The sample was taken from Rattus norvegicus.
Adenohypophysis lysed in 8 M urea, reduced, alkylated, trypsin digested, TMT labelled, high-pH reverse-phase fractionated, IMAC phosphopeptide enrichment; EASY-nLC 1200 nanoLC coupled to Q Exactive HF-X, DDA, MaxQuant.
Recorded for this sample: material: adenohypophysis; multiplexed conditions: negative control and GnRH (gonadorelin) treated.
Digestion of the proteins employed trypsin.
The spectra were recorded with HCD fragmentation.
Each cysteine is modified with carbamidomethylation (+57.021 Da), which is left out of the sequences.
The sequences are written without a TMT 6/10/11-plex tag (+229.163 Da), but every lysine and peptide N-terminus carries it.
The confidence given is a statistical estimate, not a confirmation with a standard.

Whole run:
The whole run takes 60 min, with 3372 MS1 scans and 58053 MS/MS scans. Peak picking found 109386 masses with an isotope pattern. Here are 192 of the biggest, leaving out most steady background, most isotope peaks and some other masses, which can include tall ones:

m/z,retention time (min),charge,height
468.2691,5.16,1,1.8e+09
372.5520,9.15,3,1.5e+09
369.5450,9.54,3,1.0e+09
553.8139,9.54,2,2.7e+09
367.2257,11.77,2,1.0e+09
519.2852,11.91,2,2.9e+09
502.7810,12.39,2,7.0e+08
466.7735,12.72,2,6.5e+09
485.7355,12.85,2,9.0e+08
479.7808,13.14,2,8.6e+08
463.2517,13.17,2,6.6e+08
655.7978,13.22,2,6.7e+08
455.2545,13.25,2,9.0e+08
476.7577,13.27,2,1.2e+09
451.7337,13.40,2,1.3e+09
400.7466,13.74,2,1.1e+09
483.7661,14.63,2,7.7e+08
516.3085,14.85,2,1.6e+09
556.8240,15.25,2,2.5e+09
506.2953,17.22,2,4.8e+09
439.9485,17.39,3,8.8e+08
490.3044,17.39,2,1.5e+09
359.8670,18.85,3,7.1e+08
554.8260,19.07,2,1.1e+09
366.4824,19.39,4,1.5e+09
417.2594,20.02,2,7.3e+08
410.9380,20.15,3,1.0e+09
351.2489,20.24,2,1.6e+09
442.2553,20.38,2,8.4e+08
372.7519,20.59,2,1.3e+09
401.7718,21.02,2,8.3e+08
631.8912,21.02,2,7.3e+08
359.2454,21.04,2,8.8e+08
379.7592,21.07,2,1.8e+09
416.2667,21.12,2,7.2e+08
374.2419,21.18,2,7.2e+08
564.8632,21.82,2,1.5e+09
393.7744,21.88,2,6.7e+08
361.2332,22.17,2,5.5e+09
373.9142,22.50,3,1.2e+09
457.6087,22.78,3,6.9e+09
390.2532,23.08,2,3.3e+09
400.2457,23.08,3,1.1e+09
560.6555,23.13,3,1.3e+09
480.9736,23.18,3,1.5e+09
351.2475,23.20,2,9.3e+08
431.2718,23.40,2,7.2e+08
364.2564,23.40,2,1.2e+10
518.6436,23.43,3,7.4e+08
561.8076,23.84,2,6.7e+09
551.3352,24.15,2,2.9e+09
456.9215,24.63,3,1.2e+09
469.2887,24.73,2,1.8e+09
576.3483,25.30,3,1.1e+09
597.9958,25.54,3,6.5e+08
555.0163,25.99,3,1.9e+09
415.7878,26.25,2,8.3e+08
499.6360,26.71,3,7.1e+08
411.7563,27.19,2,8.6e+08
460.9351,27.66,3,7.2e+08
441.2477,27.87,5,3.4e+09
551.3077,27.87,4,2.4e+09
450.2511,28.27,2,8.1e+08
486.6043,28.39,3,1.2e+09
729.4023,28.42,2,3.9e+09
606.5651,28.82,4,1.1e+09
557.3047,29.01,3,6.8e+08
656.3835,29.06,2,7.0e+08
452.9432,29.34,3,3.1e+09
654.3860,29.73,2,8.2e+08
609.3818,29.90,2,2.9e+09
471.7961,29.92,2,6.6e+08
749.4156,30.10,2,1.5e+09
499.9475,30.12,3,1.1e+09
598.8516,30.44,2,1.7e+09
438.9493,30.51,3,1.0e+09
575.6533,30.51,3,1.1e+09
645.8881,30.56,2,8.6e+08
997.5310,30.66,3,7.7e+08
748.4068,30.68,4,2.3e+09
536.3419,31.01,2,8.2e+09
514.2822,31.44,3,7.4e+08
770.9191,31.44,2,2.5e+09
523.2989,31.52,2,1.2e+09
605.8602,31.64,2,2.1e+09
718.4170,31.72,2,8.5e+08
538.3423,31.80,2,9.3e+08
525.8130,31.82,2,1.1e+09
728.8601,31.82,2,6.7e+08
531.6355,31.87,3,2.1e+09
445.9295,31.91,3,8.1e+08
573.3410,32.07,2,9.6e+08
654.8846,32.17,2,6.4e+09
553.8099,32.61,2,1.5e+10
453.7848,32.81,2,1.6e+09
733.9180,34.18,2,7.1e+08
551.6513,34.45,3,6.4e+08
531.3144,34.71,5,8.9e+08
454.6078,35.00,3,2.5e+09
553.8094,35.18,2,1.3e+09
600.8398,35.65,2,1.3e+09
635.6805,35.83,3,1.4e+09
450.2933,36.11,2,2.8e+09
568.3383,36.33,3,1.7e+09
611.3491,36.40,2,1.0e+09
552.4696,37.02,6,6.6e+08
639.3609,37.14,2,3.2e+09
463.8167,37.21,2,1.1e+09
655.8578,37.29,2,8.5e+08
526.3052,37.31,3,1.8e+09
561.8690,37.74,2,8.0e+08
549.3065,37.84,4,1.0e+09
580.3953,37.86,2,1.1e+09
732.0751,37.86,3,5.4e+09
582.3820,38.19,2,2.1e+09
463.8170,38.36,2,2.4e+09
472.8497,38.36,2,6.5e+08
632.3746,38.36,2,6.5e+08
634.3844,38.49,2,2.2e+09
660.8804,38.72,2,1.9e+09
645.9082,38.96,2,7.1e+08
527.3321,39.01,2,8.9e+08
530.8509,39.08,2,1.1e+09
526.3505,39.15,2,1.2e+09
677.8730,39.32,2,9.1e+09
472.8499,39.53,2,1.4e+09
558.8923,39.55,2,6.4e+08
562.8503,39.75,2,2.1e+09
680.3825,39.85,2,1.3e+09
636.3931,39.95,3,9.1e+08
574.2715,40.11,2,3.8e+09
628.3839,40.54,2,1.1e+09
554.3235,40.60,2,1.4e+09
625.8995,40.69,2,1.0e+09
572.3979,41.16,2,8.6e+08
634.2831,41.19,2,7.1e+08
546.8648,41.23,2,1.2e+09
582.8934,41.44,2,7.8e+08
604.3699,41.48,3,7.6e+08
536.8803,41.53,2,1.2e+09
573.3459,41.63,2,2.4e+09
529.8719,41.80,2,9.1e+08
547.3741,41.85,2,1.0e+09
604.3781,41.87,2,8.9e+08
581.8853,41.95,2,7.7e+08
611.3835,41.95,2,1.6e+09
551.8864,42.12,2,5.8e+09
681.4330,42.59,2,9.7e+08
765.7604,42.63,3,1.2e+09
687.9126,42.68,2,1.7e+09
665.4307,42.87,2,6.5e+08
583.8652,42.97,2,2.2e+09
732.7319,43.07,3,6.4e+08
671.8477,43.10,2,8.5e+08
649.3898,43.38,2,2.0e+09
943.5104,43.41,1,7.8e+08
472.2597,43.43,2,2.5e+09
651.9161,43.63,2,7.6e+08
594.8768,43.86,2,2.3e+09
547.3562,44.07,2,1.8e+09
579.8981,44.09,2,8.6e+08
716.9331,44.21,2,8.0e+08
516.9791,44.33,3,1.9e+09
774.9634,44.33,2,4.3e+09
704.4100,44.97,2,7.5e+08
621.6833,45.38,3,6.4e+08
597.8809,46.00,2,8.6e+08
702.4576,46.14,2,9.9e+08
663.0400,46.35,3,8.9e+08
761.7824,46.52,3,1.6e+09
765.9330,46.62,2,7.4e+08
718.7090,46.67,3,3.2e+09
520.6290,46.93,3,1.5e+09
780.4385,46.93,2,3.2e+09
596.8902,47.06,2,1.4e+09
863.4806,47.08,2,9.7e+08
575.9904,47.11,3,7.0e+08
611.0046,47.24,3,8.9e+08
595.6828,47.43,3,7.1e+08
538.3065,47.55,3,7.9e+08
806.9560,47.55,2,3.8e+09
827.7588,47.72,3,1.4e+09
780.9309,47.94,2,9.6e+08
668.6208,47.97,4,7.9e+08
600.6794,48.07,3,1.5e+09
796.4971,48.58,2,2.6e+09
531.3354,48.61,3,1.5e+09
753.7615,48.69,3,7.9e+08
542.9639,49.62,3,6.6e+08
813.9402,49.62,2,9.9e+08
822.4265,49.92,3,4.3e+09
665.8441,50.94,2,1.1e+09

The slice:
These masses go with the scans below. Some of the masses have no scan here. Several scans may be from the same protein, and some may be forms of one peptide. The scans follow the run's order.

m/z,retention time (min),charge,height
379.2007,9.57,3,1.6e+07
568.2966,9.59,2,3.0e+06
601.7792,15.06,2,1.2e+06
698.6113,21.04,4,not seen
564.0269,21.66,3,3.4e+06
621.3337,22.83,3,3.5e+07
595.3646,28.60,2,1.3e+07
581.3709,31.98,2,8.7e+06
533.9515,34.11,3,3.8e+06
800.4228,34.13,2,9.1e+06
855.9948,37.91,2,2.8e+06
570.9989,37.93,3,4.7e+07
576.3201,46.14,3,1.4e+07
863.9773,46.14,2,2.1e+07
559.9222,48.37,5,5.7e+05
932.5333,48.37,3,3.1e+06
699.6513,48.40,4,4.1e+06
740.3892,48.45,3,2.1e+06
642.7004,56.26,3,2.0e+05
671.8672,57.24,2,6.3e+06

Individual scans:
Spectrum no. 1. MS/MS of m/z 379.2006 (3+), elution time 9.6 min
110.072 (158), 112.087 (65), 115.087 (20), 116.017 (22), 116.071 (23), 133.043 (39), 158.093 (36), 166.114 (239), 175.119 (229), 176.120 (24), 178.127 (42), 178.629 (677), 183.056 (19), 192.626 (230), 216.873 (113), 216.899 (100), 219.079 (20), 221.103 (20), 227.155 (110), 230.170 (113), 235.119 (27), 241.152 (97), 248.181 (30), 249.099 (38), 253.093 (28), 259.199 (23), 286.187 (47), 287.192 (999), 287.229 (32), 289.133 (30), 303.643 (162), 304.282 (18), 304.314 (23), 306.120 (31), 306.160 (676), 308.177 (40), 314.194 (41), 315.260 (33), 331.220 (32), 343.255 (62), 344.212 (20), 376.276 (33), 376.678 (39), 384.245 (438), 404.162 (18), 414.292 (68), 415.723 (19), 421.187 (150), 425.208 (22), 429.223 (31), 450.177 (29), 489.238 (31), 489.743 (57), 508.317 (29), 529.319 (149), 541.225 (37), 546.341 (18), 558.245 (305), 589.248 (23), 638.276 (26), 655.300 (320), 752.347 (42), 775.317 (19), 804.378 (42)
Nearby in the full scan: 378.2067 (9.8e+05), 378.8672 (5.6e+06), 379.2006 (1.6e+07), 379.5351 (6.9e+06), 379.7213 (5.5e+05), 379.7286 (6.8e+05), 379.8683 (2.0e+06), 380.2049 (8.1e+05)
Putative IDs:
#1 GPPPHDMR | 0.99
Assigned peaks: imm H = 110.072 | imm R-NH3 = 112.087 | y1-NH3 = 158.093 | y1 = 175.119 | y1 M+1 = 176.120 | intact tag = 230.170 | PH internal = 235.119 | HD internal = 253.093 | a1 = 259.199 | b1 = 287.192 | y2-NH3 = 289.133 | y2 = 306.160 | y6²⁺ = 376.678 | b2 = 384.245 | y3-NH3 = 404.162 | b6²⁺ = 415.723 | y3 = 421.187 | y7²⁺ = 425.208 | PPPH internal = 429.223 | y4-NH3 = 541.225 | y4 = 558.245 | y5-NH3 = 638.276 | y5 = 655.300 | y6 = 752.347

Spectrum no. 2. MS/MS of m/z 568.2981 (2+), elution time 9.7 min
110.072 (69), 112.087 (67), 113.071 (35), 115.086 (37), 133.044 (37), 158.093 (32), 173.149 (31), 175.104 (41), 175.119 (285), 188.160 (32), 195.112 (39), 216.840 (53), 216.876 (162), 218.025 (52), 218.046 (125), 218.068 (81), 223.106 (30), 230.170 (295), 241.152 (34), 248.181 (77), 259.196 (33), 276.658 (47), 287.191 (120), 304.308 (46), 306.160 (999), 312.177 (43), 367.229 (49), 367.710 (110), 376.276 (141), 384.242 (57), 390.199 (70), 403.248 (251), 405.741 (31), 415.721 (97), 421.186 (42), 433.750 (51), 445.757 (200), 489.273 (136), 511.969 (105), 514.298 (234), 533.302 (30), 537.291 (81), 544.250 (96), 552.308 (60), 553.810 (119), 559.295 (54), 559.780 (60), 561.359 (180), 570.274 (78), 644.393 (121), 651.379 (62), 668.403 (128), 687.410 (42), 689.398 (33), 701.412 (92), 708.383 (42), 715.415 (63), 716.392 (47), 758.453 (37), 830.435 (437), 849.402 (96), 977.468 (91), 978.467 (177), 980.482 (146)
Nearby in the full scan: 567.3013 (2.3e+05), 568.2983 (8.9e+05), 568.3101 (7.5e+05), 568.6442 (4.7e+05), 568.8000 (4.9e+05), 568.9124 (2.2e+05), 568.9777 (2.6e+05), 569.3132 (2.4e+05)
The same neutral mass as scan 1, at another charge and at about the same time. Shared peaks include scan 1's b1, b2, b6²⁺, y1, y2 and y3.
Putative IDs:
#1 GPPPHDMR | 0.95
Assigned peaks: imm H = 110.072 | imm R-NH3 = 112.087 | y1-NH3 = 158.093 | y1 = 175.119 | intact tag = 230.170 | a1 = 259.196 | b1 = 287.191 | y2 = 306.160 | b2 = 384.242 | b6²⁺ = 415.721 | y3 = 421.186 | PPPHD internal = 544.250 | precursor-H2O²⁺ = 559.295 | precursor-NH3²⁺ = 559.780 | a5 = 687.410 | b5 = 715.415 | b6 = 830.435 | y7 = 849.402

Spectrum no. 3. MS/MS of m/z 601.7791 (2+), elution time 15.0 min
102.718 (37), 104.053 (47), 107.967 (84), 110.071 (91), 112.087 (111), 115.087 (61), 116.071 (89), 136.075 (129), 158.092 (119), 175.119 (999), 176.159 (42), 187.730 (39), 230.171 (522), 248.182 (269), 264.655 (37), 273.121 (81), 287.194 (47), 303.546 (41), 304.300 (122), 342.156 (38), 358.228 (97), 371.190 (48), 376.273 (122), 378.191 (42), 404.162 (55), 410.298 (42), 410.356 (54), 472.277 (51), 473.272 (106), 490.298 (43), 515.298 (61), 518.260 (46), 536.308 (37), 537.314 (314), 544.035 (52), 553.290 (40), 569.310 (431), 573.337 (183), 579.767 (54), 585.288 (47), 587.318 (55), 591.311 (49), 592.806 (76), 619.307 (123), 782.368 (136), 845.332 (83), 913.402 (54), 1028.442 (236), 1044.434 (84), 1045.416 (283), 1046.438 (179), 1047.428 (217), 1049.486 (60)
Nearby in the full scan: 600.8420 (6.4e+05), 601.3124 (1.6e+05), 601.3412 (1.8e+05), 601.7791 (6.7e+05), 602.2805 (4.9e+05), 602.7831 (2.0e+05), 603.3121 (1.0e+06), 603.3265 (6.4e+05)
Putative IDs:
#1 QCTYMDR | 0.98
Assigned peaks: imm M = 104.053 | imm R-NH3 = 112.087 | imm Y = 136.075 | y1-NH3 = 158.092 | y1 = 175.119 | intact tag = 230.171 | y2-NH3 = 273.121 | b1 = 358.228 | y3-NH3 = 404.162 | b2 = 518.260 | a3 = 591.311 | b3 = 619.307 | b4 = 782.368 | y6 = 845.332 | b5 = 913.402 | b6 = 1028.442

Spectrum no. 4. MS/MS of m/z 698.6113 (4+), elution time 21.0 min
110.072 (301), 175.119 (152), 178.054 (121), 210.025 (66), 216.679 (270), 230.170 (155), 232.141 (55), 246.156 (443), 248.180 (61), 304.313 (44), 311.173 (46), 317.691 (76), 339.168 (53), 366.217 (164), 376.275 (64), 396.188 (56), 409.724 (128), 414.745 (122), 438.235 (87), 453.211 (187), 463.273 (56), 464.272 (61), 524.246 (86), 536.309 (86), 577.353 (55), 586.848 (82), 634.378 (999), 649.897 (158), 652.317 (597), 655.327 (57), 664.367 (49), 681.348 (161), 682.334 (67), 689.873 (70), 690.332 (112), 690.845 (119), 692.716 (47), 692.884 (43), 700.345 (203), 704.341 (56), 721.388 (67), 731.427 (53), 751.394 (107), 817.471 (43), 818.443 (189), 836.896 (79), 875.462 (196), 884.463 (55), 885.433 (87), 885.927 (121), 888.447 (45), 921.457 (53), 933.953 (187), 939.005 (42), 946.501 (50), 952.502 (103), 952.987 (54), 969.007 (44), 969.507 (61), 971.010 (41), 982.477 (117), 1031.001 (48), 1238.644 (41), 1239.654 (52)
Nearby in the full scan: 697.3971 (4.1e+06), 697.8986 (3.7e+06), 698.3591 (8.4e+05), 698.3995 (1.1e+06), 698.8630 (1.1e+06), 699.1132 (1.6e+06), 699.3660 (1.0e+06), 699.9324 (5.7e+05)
Putative IDs:
#1 AYLGPPPPPHQGPPMHHVPGHEGR | 0.99
Assigned peaks: imm H = 110.072 | y1 = 175.119 | intact tag = 230.170 | y2 = 232.141 | b2 = 464.272 | b3 = 577.353 | b4 = 634.378 | y6 = 652.317 | y18³⁺ = 655.327 | b11²⁺ = 692.884 | y13²⁺ = 704.341 | b12²⁺ = 721.388 | b5 = 731.427 | y7 = 751.394 | b14²⁺ = 818.443 | y15²⁺ = 836.896 | b15-NH3²⁺ = 875.462 | y16²⁺ = 885.433 | y16²⁺ M+1 = 885.927 | y8 = 888.447 | y17²⁺ = 933.953 | b16²⁺ = 952.502 | y18²⁺ = 982.477 | y19²⁺ = 1031.001

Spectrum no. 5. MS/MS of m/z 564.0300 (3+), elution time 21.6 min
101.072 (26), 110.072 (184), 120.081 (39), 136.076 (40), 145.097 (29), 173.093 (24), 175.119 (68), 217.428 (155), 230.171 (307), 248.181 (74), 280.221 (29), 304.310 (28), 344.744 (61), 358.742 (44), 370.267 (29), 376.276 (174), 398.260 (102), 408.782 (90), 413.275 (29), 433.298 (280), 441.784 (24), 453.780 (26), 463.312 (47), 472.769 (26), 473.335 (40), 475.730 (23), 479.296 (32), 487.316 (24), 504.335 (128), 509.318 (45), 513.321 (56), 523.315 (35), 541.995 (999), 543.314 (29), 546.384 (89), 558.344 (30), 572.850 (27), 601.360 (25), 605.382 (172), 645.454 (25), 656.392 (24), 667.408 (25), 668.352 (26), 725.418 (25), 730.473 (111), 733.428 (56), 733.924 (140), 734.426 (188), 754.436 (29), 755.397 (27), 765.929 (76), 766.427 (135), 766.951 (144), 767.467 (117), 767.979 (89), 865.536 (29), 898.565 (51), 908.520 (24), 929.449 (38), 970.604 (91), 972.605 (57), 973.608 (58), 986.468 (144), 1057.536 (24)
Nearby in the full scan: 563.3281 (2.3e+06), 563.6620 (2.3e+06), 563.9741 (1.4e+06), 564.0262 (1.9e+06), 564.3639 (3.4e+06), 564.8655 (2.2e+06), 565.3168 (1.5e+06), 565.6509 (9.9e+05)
Putative IDs:
#1 KHTGYVGLK | 0.90
Assigned peaks: imm H = 110.072 | imm Y = 136.076 | intact tag = 230.171 | y1 = 376.276 | b3²⁺ = 413.275 | b4²⁺ = 441.784 | b5²⁺ = 523.315 | y3 = 546.384 | b6²⁺ = 572.850 | b7²⁺ = 601.360 | y4 = 645.454 | y6 = 865.536
Another precursor seems to contribute: YSTSSSSGVTAGK (3+), giving y2 = 433.298 | y3 = 504.335 | y4 = 605.382 | b4 = 668.352 | b7 = 929.449 | b8 = 986.468

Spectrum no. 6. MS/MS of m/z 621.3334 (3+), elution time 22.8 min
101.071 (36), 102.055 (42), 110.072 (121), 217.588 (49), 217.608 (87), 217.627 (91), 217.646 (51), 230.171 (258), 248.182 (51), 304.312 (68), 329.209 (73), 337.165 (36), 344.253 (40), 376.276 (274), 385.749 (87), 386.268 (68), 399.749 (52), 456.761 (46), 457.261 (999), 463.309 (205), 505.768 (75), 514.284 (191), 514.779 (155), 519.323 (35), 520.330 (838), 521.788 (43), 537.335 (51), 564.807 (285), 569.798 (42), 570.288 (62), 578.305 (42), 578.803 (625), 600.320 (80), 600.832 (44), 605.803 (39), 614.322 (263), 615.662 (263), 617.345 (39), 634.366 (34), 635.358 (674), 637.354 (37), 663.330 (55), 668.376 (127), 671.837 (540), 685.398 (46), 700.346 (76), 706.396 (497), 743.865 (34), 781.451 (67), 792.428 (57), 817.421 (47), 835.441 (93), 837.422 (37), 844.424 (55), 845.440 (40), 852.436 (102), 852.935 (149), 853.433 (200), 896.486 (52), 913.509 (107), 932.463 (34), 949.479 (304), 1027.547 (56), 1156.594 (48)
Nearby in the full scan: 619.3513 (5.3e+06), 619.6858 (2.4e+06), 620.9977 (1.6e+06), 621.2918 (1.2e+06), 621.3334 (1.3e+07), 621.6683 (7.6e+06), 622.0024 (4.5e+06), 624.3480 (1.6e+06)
Putative IDs:
#1 RPAMLDNEADGSK | 0.99
Assigned peaks: imm E = 102.055 | intact tag = 230.171 | y1 = 376.276 | b1 = 386.268 | b5²⁺ = 399.749 | b6²⁺ = 457.261 | y2 = 463.309 | b7-NH3²⁺ = 505.768 | b7²⁺ = 514.284 | y3 = 520.330 | b3-NH3 = 537.335 | b8-H2O²⁺ = 569.798 | b8-NH3²⁺ = 570.288 | b8²⁺ = 578.803 | b9-NH3²⁺ = 605.803 | b9²⁺ = 614.322 | precursor-NH3³⁺ = 615.662 | y4-H2O = 617.345 | y4 = 635.358 | b10-NH3²⁺ = 663.330 | b4-NH3 = 668.376 | b10²⁺ = 671.837 | b4 = 685.398 | b11²⁺ = 700.346 | y5 = 706.396 | b12²⁺ = 743.865 | b5-NH3 = 781.451 | y6-H2O = 817.421 | y6 = 835.441 | b6-NH3 = 896.486 | b6 = 913.509 | y7-NH3 = 932.463 | y7 = 949.479 | b7 = 1027.547 | b8 = 1156.594

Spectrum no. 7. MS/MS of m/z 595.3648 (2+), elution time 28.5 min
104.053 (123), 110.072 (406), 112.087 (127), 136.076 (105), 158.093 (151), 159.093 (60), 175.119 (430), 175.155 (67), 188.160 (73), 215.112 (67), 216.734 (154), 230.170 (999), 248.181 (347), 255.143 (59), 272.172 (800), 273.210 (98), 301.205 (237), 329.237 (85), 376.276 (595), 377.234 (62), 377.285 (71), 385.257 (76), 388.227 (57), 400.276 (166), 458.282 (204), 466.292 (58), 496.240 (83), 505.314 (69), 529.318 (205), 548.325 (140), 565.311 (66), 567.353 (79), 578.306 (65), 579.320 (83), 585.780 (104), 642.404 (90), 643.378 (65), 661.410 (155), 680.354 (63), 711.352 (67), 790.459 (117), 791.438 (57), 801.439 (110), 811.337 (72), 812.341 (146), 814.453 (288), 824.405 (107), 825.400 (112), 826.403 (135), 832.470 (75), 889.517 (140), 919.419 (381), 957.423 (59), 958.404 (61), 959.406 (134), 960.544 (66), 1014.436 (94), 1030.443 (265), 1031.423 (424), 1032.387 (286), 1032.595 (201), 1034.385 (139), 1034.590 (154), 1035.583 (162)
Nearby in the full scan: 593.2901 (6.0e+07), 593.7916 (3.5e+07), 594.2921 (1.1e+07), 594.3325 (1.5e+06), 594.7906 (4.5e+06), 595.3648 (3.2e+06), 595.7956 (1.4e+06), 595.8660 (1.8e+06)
Putative IDs:
#1 AVELGDK | 0.95
Assigned peaks: intact tag = 230.170 | a1 = 273.210 | b1 = 301.205 | y1 = 376.276 | b2 = 400.276 | b3 = 529.318 | y3 = 548.325 | b4 = 642.404 | y4 = 661.410 | y5 = 790.459 | b6 = 814.453 | y6 = 889.517

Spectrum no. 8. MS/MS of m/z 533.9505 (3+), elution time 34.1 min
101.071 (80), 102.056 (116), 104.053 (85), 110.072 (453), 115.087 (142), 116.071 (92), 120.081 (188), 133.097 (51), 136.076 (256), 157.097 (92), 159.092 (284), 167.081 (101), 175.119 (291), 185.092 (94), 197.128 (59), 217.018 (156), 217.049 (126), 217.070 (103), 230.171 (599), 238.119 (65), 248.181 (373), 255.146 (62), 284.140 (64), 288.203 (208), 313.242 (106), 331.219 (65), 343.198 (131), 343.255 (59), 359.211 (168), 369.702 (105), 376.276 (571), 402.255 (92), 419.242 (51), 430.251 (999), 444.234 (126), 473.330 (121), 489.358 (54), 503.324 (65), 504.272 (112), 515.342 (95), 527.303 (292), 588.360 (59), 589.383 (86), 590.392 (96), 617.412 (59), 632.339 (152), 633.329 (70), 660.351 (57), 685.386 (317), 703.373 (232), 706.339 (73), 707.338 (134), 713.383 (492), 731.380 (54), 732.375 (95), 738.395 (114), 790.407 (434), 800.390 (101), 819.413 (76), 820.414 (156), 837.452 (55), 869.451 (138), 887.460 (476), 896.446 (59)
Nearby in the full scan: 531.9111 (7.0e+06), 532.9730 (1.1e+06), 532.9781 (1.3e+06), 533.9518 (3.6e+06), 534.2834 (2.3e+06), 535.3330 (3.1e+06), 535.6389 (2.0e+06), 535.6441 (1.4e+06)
Putative IDs:
#1 EAPWPSAQSEIR | 0.99
Assigned peaks: imm Q = 101.071 | imm E = 102.056 | PS-CO internal = 157.097 | imm W = 159.092 | PS-H2O internal = 167.081 | y1 = 175.119 | PS internal = 185.092 | intact tag = 230.171 | PW internal = 284.140 | y2 = 288.203 | a1 = 331.219 | b1 = 359.211 | a2 = 402.255 | b2 = 430.251 | y8²⁺ = 444.234 | b3 = 527.303 | y5 = 632.339 | a4 = 685.386 | y6 = 703.373 | b4 = 713.383 | y7 = 790.407 | y8-H2O = 869.451 | y8 = 887.460

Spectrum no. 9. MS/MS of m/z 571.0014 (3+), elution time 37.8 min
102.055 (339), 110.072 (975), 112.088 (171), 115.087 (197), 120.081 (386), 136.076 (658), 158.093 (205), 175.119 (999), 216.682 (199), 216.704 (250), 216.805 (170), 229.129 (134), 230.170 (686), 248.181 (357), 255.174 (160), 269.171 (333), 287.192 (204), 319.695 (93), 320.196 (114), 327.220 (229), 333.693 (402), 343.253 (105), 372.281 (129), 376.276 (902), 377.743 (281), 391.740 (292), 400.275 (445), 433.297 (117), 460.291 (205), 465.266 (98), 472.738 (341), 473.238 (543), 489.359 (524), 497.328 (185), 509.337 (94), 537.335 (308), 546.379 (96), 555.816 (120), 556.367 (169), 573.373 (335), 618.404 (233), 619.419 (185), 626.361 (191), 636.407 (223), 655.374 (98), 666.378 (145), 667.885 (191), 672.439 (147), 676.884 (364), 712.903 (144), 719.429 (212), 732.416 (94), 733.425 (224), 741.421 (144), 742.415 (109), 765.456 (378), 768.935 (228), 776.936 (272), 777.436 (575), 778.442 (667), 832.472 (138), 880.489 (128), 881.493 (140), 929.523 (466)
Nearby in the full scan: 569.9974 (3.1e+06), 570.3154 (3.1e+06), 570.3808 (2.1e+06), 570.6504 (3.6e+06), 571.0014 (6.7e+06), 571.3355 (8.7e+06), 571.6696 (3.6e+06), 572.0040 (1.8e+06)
Putative IDs:
#1 GPLREPCVLTLAR | 0.99
Assigned peaks: imm E = 102.055 | imm R-NH3 = 112.088 | y1-NH3 = 158.093 | y1 = 175.119 | y2-NH3 = 229.129 | intact tag = 230.170 | b1 = 287.192 | b4²⁺ = 327.220 | b5²⁺ = 391.740 | y4 = 460.291 | y8²⁺ = 465.266 | b3 = 497.328 | y5 = 573.373 | b9²⁺ = 626.361 | b4-NH3 = 636.407 | y11-H2O²⁺ = 655.374 | b10-H2O²⁺ = 667.885 | y6 = 672.439 | b10²⁺ = 676.884 | y12²⁺ = 712.903 | b11²⁺ = 733.425 | b5-NH3 = 765.456 | b12²⁺ = 768.935 | y7 = 832.472 | y8 = 929.523

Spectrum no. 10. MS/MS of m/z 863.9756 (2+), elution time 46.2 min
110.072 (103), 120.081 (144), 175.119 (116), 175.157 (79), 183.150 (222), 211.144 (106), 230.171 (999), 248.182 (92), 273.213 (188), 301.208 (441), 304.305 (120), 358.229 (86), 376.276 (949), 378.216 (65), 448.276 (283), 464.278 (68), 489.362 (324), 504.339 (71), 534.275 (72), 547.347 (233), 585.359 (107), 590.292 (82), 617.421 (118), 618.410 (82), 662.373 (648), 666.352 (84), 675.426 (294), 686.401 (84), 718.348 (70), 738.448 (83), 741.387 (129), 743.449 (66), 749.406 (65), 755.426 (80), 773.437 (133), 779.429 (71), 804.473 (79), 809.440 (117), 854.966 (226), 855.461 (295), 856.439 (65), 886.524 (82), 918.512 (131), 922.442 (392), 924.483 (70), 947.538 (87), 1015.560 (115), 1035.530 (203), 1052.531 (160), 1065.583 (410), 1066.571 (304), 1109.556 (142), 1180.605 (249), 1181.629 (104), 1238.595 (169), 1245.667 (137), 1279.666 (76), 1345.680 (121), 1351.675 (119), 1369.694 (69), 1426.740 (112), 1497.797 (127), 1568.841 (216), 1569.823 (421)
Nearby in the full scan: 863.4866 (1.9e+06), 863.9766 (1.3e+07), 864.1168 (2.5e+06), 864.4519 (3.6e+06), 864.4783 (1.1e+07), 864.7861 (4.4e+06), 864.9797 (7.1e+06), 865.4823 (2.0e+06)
Putative IDs:
#1 AFVDFNEGEIK | 0.99
Assigned peaks: imm F = 120.081 | intact tag = 230.171 | a1 = 273.213 | b1 = 301.208 | y1 = 376.276 | b2 = 448.276 | y2 = 489.362 | b3 = 547.347 | y3 = 618.410 | b4 = 662.373 | y4 = 675.426 | y5 = 804.473 | b5 = 809.440 | precursor-H2O²⁺ = 854.966 | precursor-NH3²⁺ = 855.461 | y6 = 918.512 | b7 = 1052.531 | y7 = 1065.583 | b8 = 1109.556 | y8 = 1180.605 | b9 = 1238.595 | y9 = 1279.666 | b10 = 1351.675 | y10 = 1426.740
Another precursor seems to contribute: QQVTSLETNDPILGFQATNER (3+), giving y1 = 175.119 | b3 = 585.359 | y5 = 590.292 | b4 = 686.401 | y6 = 718.348 | b5 = 773.437 | b6 = 886.524 | y8 = 922.442 | b7 = 1015.560 | y9 = 1035.530 | y11 = 1245.667 | b10 = 1345.680

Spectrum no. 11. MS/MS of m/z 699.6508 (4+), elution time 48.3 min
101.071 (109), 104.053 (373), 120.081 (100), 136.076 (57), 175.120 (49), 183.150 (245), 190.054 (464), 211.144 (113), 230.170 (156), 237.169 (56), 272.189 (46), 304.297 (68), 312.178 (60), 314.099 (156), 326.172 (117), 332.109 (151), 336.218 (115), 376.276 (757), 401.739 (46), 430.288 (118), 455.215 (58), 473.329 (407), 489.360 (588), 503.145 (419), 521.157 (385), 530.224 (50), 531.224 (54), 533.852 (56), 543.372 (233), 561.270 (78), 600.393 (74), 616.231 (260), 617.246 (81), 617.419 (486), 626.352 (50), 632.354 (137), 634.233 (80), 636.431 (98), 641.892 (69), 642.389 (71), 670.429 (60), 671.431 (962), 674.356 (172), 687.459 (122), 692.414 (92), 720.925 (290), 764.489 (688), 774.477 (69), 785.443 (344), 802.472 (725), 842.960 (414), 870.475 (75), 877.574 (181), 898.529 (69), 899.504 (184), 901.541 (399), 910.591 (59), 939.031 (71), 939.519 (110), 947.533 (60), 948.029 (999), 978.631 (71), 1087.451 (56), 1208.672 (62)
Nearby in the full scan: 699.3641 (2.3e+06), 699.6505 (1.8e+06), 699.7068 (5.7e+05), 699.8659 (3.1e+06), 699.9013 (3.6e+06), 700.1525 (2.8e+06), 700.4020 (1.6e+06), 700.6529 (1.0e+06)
Putative IDs:
#1 SLLQMVPLDEGTSERPLQVPK | 0.99
Assigned peaks: imm Q = 101.071 | imm M = 104.053 | PL-CO internal = 183.150 | PL internal = 211.144 | intact tag = 230.170 | y2²⁺ = 237.169 | PLD internal = 326.172 | y1 = 376.276 | b2 = 430.288 | PLDE internal = 455.215 | y2 = 473.329 | y7²⁺ = 533.852 | b3 = 543.372 | y15³⁺ = 632.354 | y9²⁺ = 641.892 | y9²⁺ M+1 = 642.389 | b4 = 671.431 | y10²⁺ = 692.414 | y11²⁺ = 720.925 | a5 = 774.477 | y12²⁺ = 785.443 | b5 = 802.472 | y13²⁺ = 842.960 | y14²⁺ = 899.504 | b6 = 901.541 | y6 = 910.591 | y15-H2O²⁺ = 939.031 | y15-NH3²⁺ = 939.519 | y15²⁺ = 948.029

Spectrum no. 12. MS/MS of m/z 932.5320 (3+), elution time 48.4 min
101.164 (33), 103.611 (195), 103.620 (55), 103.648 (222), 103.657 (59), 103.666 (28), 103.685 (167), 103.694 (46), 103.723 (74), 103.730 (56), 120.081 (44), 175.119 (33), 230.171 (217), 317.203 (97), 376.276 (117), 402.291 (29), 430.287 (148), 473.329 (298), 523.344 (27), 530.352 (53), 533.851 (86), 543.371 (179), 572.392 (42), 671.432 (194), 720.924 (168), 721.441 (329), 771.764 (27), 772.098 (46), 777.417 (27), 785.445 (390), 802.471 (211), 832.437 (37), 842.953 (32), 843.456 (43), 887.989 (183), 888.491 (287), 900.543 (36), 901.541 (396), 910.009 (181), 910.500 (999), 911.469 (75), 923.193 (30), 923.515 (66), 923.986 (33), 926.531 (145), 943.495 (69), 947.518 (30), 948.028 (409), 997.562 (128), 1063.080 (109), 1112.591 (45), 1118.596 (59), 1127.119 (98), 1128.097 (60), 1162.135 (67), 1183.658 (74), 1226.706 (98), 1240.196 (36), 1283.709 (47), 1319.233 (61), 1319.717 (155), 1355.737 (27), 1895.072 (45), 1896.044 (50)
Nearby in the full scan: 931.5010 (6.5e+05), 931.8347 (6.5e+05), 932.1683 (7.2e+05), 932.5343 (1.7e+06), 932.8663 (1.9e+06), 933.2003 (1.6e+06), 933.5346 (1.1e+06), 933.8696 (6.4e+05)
The same neutral mass as scan 11, at another charge and at about the same time. The peaks in common include scan 11's b6, y1, y2, y7²⁺, y11²⁺, y12²⁺, y13²⁺ and y15²⁺.
Putative IDs:
#1 SLLQMVPLDEGTSERPLQVPK | 0.99
Assigned peaks: intact tag = 230.171 | b1 = 317.203 | y1 = 376.276 | a2 = 402.291 | b2 = 430.287 | y2 = 473.329 | y7²⁺ = 533.851 | b3 = 543.371 | y3 = 572.392 | b4 = 671.432 | y11²⁺ = 720.924 | y12²⁺ = 785.445 | b5 = 802.471 | y13²⁺ = 842.953 | y13²⁺ M+1 = 843.456 | b6 = 901.541 | precursor-H2O³⁺ = 926.531 | b15²⁺ = 943.495 | y15²⁺ = 948.028 | y16²⁺ = 997.562 | y17²⁺ = 1063.080 | b18²⁺ = 1112.591 | y18-NH3²⁺ = 1118.596 | y18²⁺ = 1127.119 | b19²⁺ = 1162.135 | y19²⁺ = 1183.658 | b9 = 1226.706 | y20²⁺ = 1240.196 | b10 = 1355.737

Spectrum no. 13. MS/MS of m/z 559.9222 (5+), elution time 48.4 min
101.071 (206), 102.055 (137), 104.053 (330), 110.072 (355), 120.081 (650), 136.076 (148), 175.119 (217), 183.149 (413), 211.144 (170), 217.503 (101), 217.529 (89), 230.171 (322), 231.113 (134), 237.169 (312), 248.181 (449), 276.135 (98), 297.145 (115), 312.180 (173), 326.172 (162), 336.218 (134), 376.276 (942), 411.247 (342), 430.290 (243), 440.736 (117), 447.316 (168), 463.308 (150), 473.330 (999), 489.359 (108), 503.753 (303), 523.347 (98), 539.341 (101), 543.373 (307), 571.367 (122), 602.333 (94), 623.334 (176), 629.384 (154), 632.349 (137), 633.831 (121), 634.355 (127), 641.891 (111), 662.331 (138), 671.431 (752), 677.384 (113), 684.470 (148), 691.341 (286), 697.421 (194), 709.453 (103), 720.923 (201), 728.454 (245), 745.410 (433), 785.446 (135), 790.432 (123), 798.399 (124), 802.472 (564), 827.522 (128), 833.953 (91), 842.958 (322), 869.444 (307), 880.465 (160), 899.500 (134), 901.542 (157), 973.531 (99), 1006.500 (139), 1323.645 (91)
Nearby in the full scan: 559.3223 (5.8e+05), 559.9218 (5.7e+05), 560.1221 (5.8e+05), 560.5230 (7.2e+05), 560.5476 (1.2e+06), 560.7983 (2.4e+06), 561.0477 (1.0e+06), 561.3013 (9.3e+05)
The same neutral mass as scan 12, in a different charge state and at about the same time. The peaks in common include that scan's b4, b5, b6, y1, y2, y11²⁺, y12²⁺ and y13²⁺.
Putative IDs:
#1 SLLQMVPLDEGTSERPLQVPK | 0.99
Assigned peaks: imm Q = 101.071 | imm E = 102.055 | imm M = 104.053 | intact tag = 230.171 | y2²⁺ = 237.169 | PLD internal = 326.172 | y1 = 376.276 | b2 = 430.290 | y2 = 473.330 | b3 = 543.373 | y15³⁺ = 632.349 | y9²⁺ = 641.891 | b4 = 671.431 | y11²⁺ = 720.923 | y12²⁺ = 785.446 | b5 = 802.472 | y13-H2O²⁺ = 833.953 | y13²⁺ = 842.958 | y14²⁺ = 899.500 | b6 = 901.542

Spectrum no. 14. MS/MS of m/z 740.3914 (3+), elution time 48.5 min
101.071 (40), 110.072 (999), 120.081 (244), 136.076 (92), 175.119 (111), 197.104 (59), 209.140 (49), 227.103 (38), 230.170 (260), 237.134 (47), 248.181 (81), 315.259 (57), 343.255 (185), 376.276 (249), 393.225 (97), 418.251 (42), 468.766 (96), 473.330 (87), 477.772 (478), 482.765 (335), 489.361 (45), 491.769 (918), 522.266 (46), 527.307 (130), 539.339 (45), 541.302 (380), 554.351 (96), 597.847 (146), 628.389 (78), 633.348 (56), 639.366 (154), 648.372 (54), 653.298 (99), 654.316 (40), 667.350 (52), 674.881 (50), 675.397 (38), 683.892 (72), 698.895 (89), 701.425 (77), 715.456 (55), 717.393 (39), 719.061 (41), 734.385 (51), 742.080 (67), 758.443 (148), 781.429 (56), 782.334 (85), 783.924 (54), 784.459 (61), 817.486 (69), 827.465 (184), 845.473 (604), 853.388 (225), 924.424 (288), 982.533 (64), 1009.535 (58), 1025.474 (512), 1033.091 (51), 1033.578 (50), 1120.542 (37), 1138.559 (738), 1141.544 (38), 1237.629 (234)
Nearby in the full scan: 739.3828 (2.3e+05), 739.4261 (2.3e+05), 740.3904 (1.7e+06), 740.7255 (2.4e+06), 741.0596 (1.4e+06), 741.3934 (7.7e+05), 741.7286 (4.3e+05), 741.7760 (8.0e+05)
Putative IDs:
#1 LPNFGSHVLTAAEMEAFR | 0.99
Assigned peaks: imm H = 110.072 | imm F = 120.081 | y1 = 175.119 | HV-CO internal = 209.140 | intact tag = 230.170 | HV internal = 237.134 | a1 = 315.259 | b1 = 343.255 | y3 = 393.225 | b7-H2O²⁺ = 482.765 | b7²⁺ = 491.769 | y4 = 522.266 | b8²⁺ = 541.302 | b3 = 554.351 | b9²⁺ = 597.847 | b10-H2O²⁺ = 639.366 | b10²⁺ = 648.372 | b11-H2O²⁺ = 674.881 | b11²⁺ = 683.892 | b4 = 701.425 | precursor-H2O³⁺ = 734.385 | b5 = 758.443 | b13²⁺ = 783.924 | b6-H2O = 827.465 | b6 = 845.473 | y7 = 853.388 | y8 = 924.424 | b7 = 982.533 | y9 = 1025.474 | y10-H2O = 1120.542 | y10 = 1138.559 | y11 = 1237.629

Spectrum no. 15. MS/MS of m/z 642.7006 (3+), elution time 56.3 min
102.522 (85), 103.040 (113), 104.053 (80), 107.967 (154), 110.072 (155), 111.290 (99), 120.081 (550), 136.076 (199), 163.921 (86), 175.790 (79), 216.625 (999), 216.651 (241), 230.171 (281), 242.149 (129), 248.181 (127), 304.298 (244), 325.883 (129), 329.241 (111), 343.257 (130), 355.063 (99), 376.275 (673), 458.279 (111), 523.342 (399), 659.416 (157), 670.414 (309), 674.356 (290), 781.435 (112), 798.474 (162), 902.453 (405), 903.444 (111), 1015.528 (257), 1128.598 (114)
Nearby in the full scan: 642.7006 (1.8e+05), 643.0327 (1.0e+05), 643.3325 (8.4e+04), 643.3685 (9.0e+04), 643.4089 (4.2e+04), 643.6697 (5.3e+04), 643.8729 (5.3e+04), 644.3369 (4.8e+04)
Putative IDs:
#1 LN(+0.98)TDPMLLQFFK | 0.99
Assigned peaks: imm M = 104.053 | imm F = 120.081 | intact tag = 230.171 | LQ internal = 242.149 | b1 = 343.257 | y1 = 376.275 | b2 = 458.279 | y2 = 523.342 | y3 = 670.414 | b4 = 674.356 | y4-NH3 = 781.435 | y4 = 798.474 | b6 = 902.453 | b7 = 1015.528 | b8 = 1128.598

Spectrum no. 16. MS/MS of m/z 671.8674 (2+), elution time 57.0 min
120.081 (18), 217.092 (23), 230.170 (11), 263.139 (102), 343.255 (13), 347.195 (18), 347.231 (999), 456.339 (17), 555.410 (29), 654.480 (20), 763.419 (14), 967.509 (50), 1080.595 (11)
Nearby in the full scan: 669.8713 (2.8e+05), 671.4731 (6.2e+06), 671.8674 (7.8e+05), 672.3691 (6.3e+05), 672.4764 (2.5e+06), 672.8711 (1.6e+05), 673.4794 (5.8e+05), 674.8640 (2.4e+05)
Putative IDs:
#1 EVFGTFGIPF | 0.85
Assigned peaks: imm F = 120.081 | intact tag = 230.170 | y2 = 263.139 | b5 = 763.419 | b7 = 967.509 | b8 = 1080.595

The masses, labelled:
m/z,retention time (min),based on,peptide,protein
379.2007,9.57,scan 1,GPPPHDMR,Cstf2
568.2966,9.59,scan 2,GPPPHDMR,Cstf2
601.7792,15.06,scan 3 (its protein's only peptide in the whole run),QCTYMDR,Abhd3 (rests on one peptide)
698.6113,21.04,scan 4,AYLGPPPPPHQGPPMHHVPGHEGR,Cstf2
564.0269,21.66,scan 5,KHTGYVGLK,Usp7
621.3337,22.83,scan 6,RPAMLDNEADGSK,Usp7
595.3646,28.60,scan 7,AVELGDK,a variant or close relative of Usp7
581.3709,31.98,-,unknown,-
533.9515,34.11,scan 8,EAPWPSAQSEIR,Gapvd1
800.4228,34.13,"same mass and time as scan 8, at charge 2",EAPWPSAQSEIR,Gapvd1
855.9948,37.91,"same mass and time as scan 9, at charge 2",GPLREPCVLTLAR,Ocrl
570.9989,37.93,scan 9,GPLREPCVLTLAR,Ocrl
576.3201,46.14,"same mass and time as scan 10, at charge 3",AFVDFNEGEIK,Ocrl
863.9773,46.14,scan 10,AFVDFNEGEIK,Ocrl
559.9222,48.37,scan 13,SLLQMVPLDEGTSERPLQVPK,Ocrl
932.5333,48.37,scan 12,SLLQMVPLDEGTSERPLQVPK,Ocrl
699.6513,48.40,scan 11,SLLQMVPLDEGTSERPLQVPK,Ocrl
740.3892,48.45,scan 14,LPNFGSHVLTAAEMEAFR,Gapvd1
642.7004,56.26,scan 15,LN(+0.98)TDPMLLQFFK,Usp7
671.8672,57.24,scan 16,EVFGTFGIPF,Usp7

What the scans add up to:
- Scans 1, 2 and 4: 2 peptides of Cleavage stimulation factor subunit 2 (Cstf2, A0A8J8XR33). These scans cover residues 394-425 of its 624 residues.
- Scans 5, 6, 7, 15 and 16: 5 peptides of Ubiquitin carboxyl-terminal hydrolase 7 (Usp7, Q4VSI4) or of its close relatives.
- Scans 8 and 14: 2 peptides of GTPase activating protein and VPS9 domains 1 (Gapvd1, A0A8I5Y674). These scans cover residues 898-915 and 1350-1361 of its 1457 residues.
- Scans 9, 10, 11, 12 and 13: 3 peptides of Inositol polyphosphate 5-phosphatase OCRL (Ocrl, D3ZGS3). These scans cover residues 25-37, 463-473 and 717-737 of its 902 residues.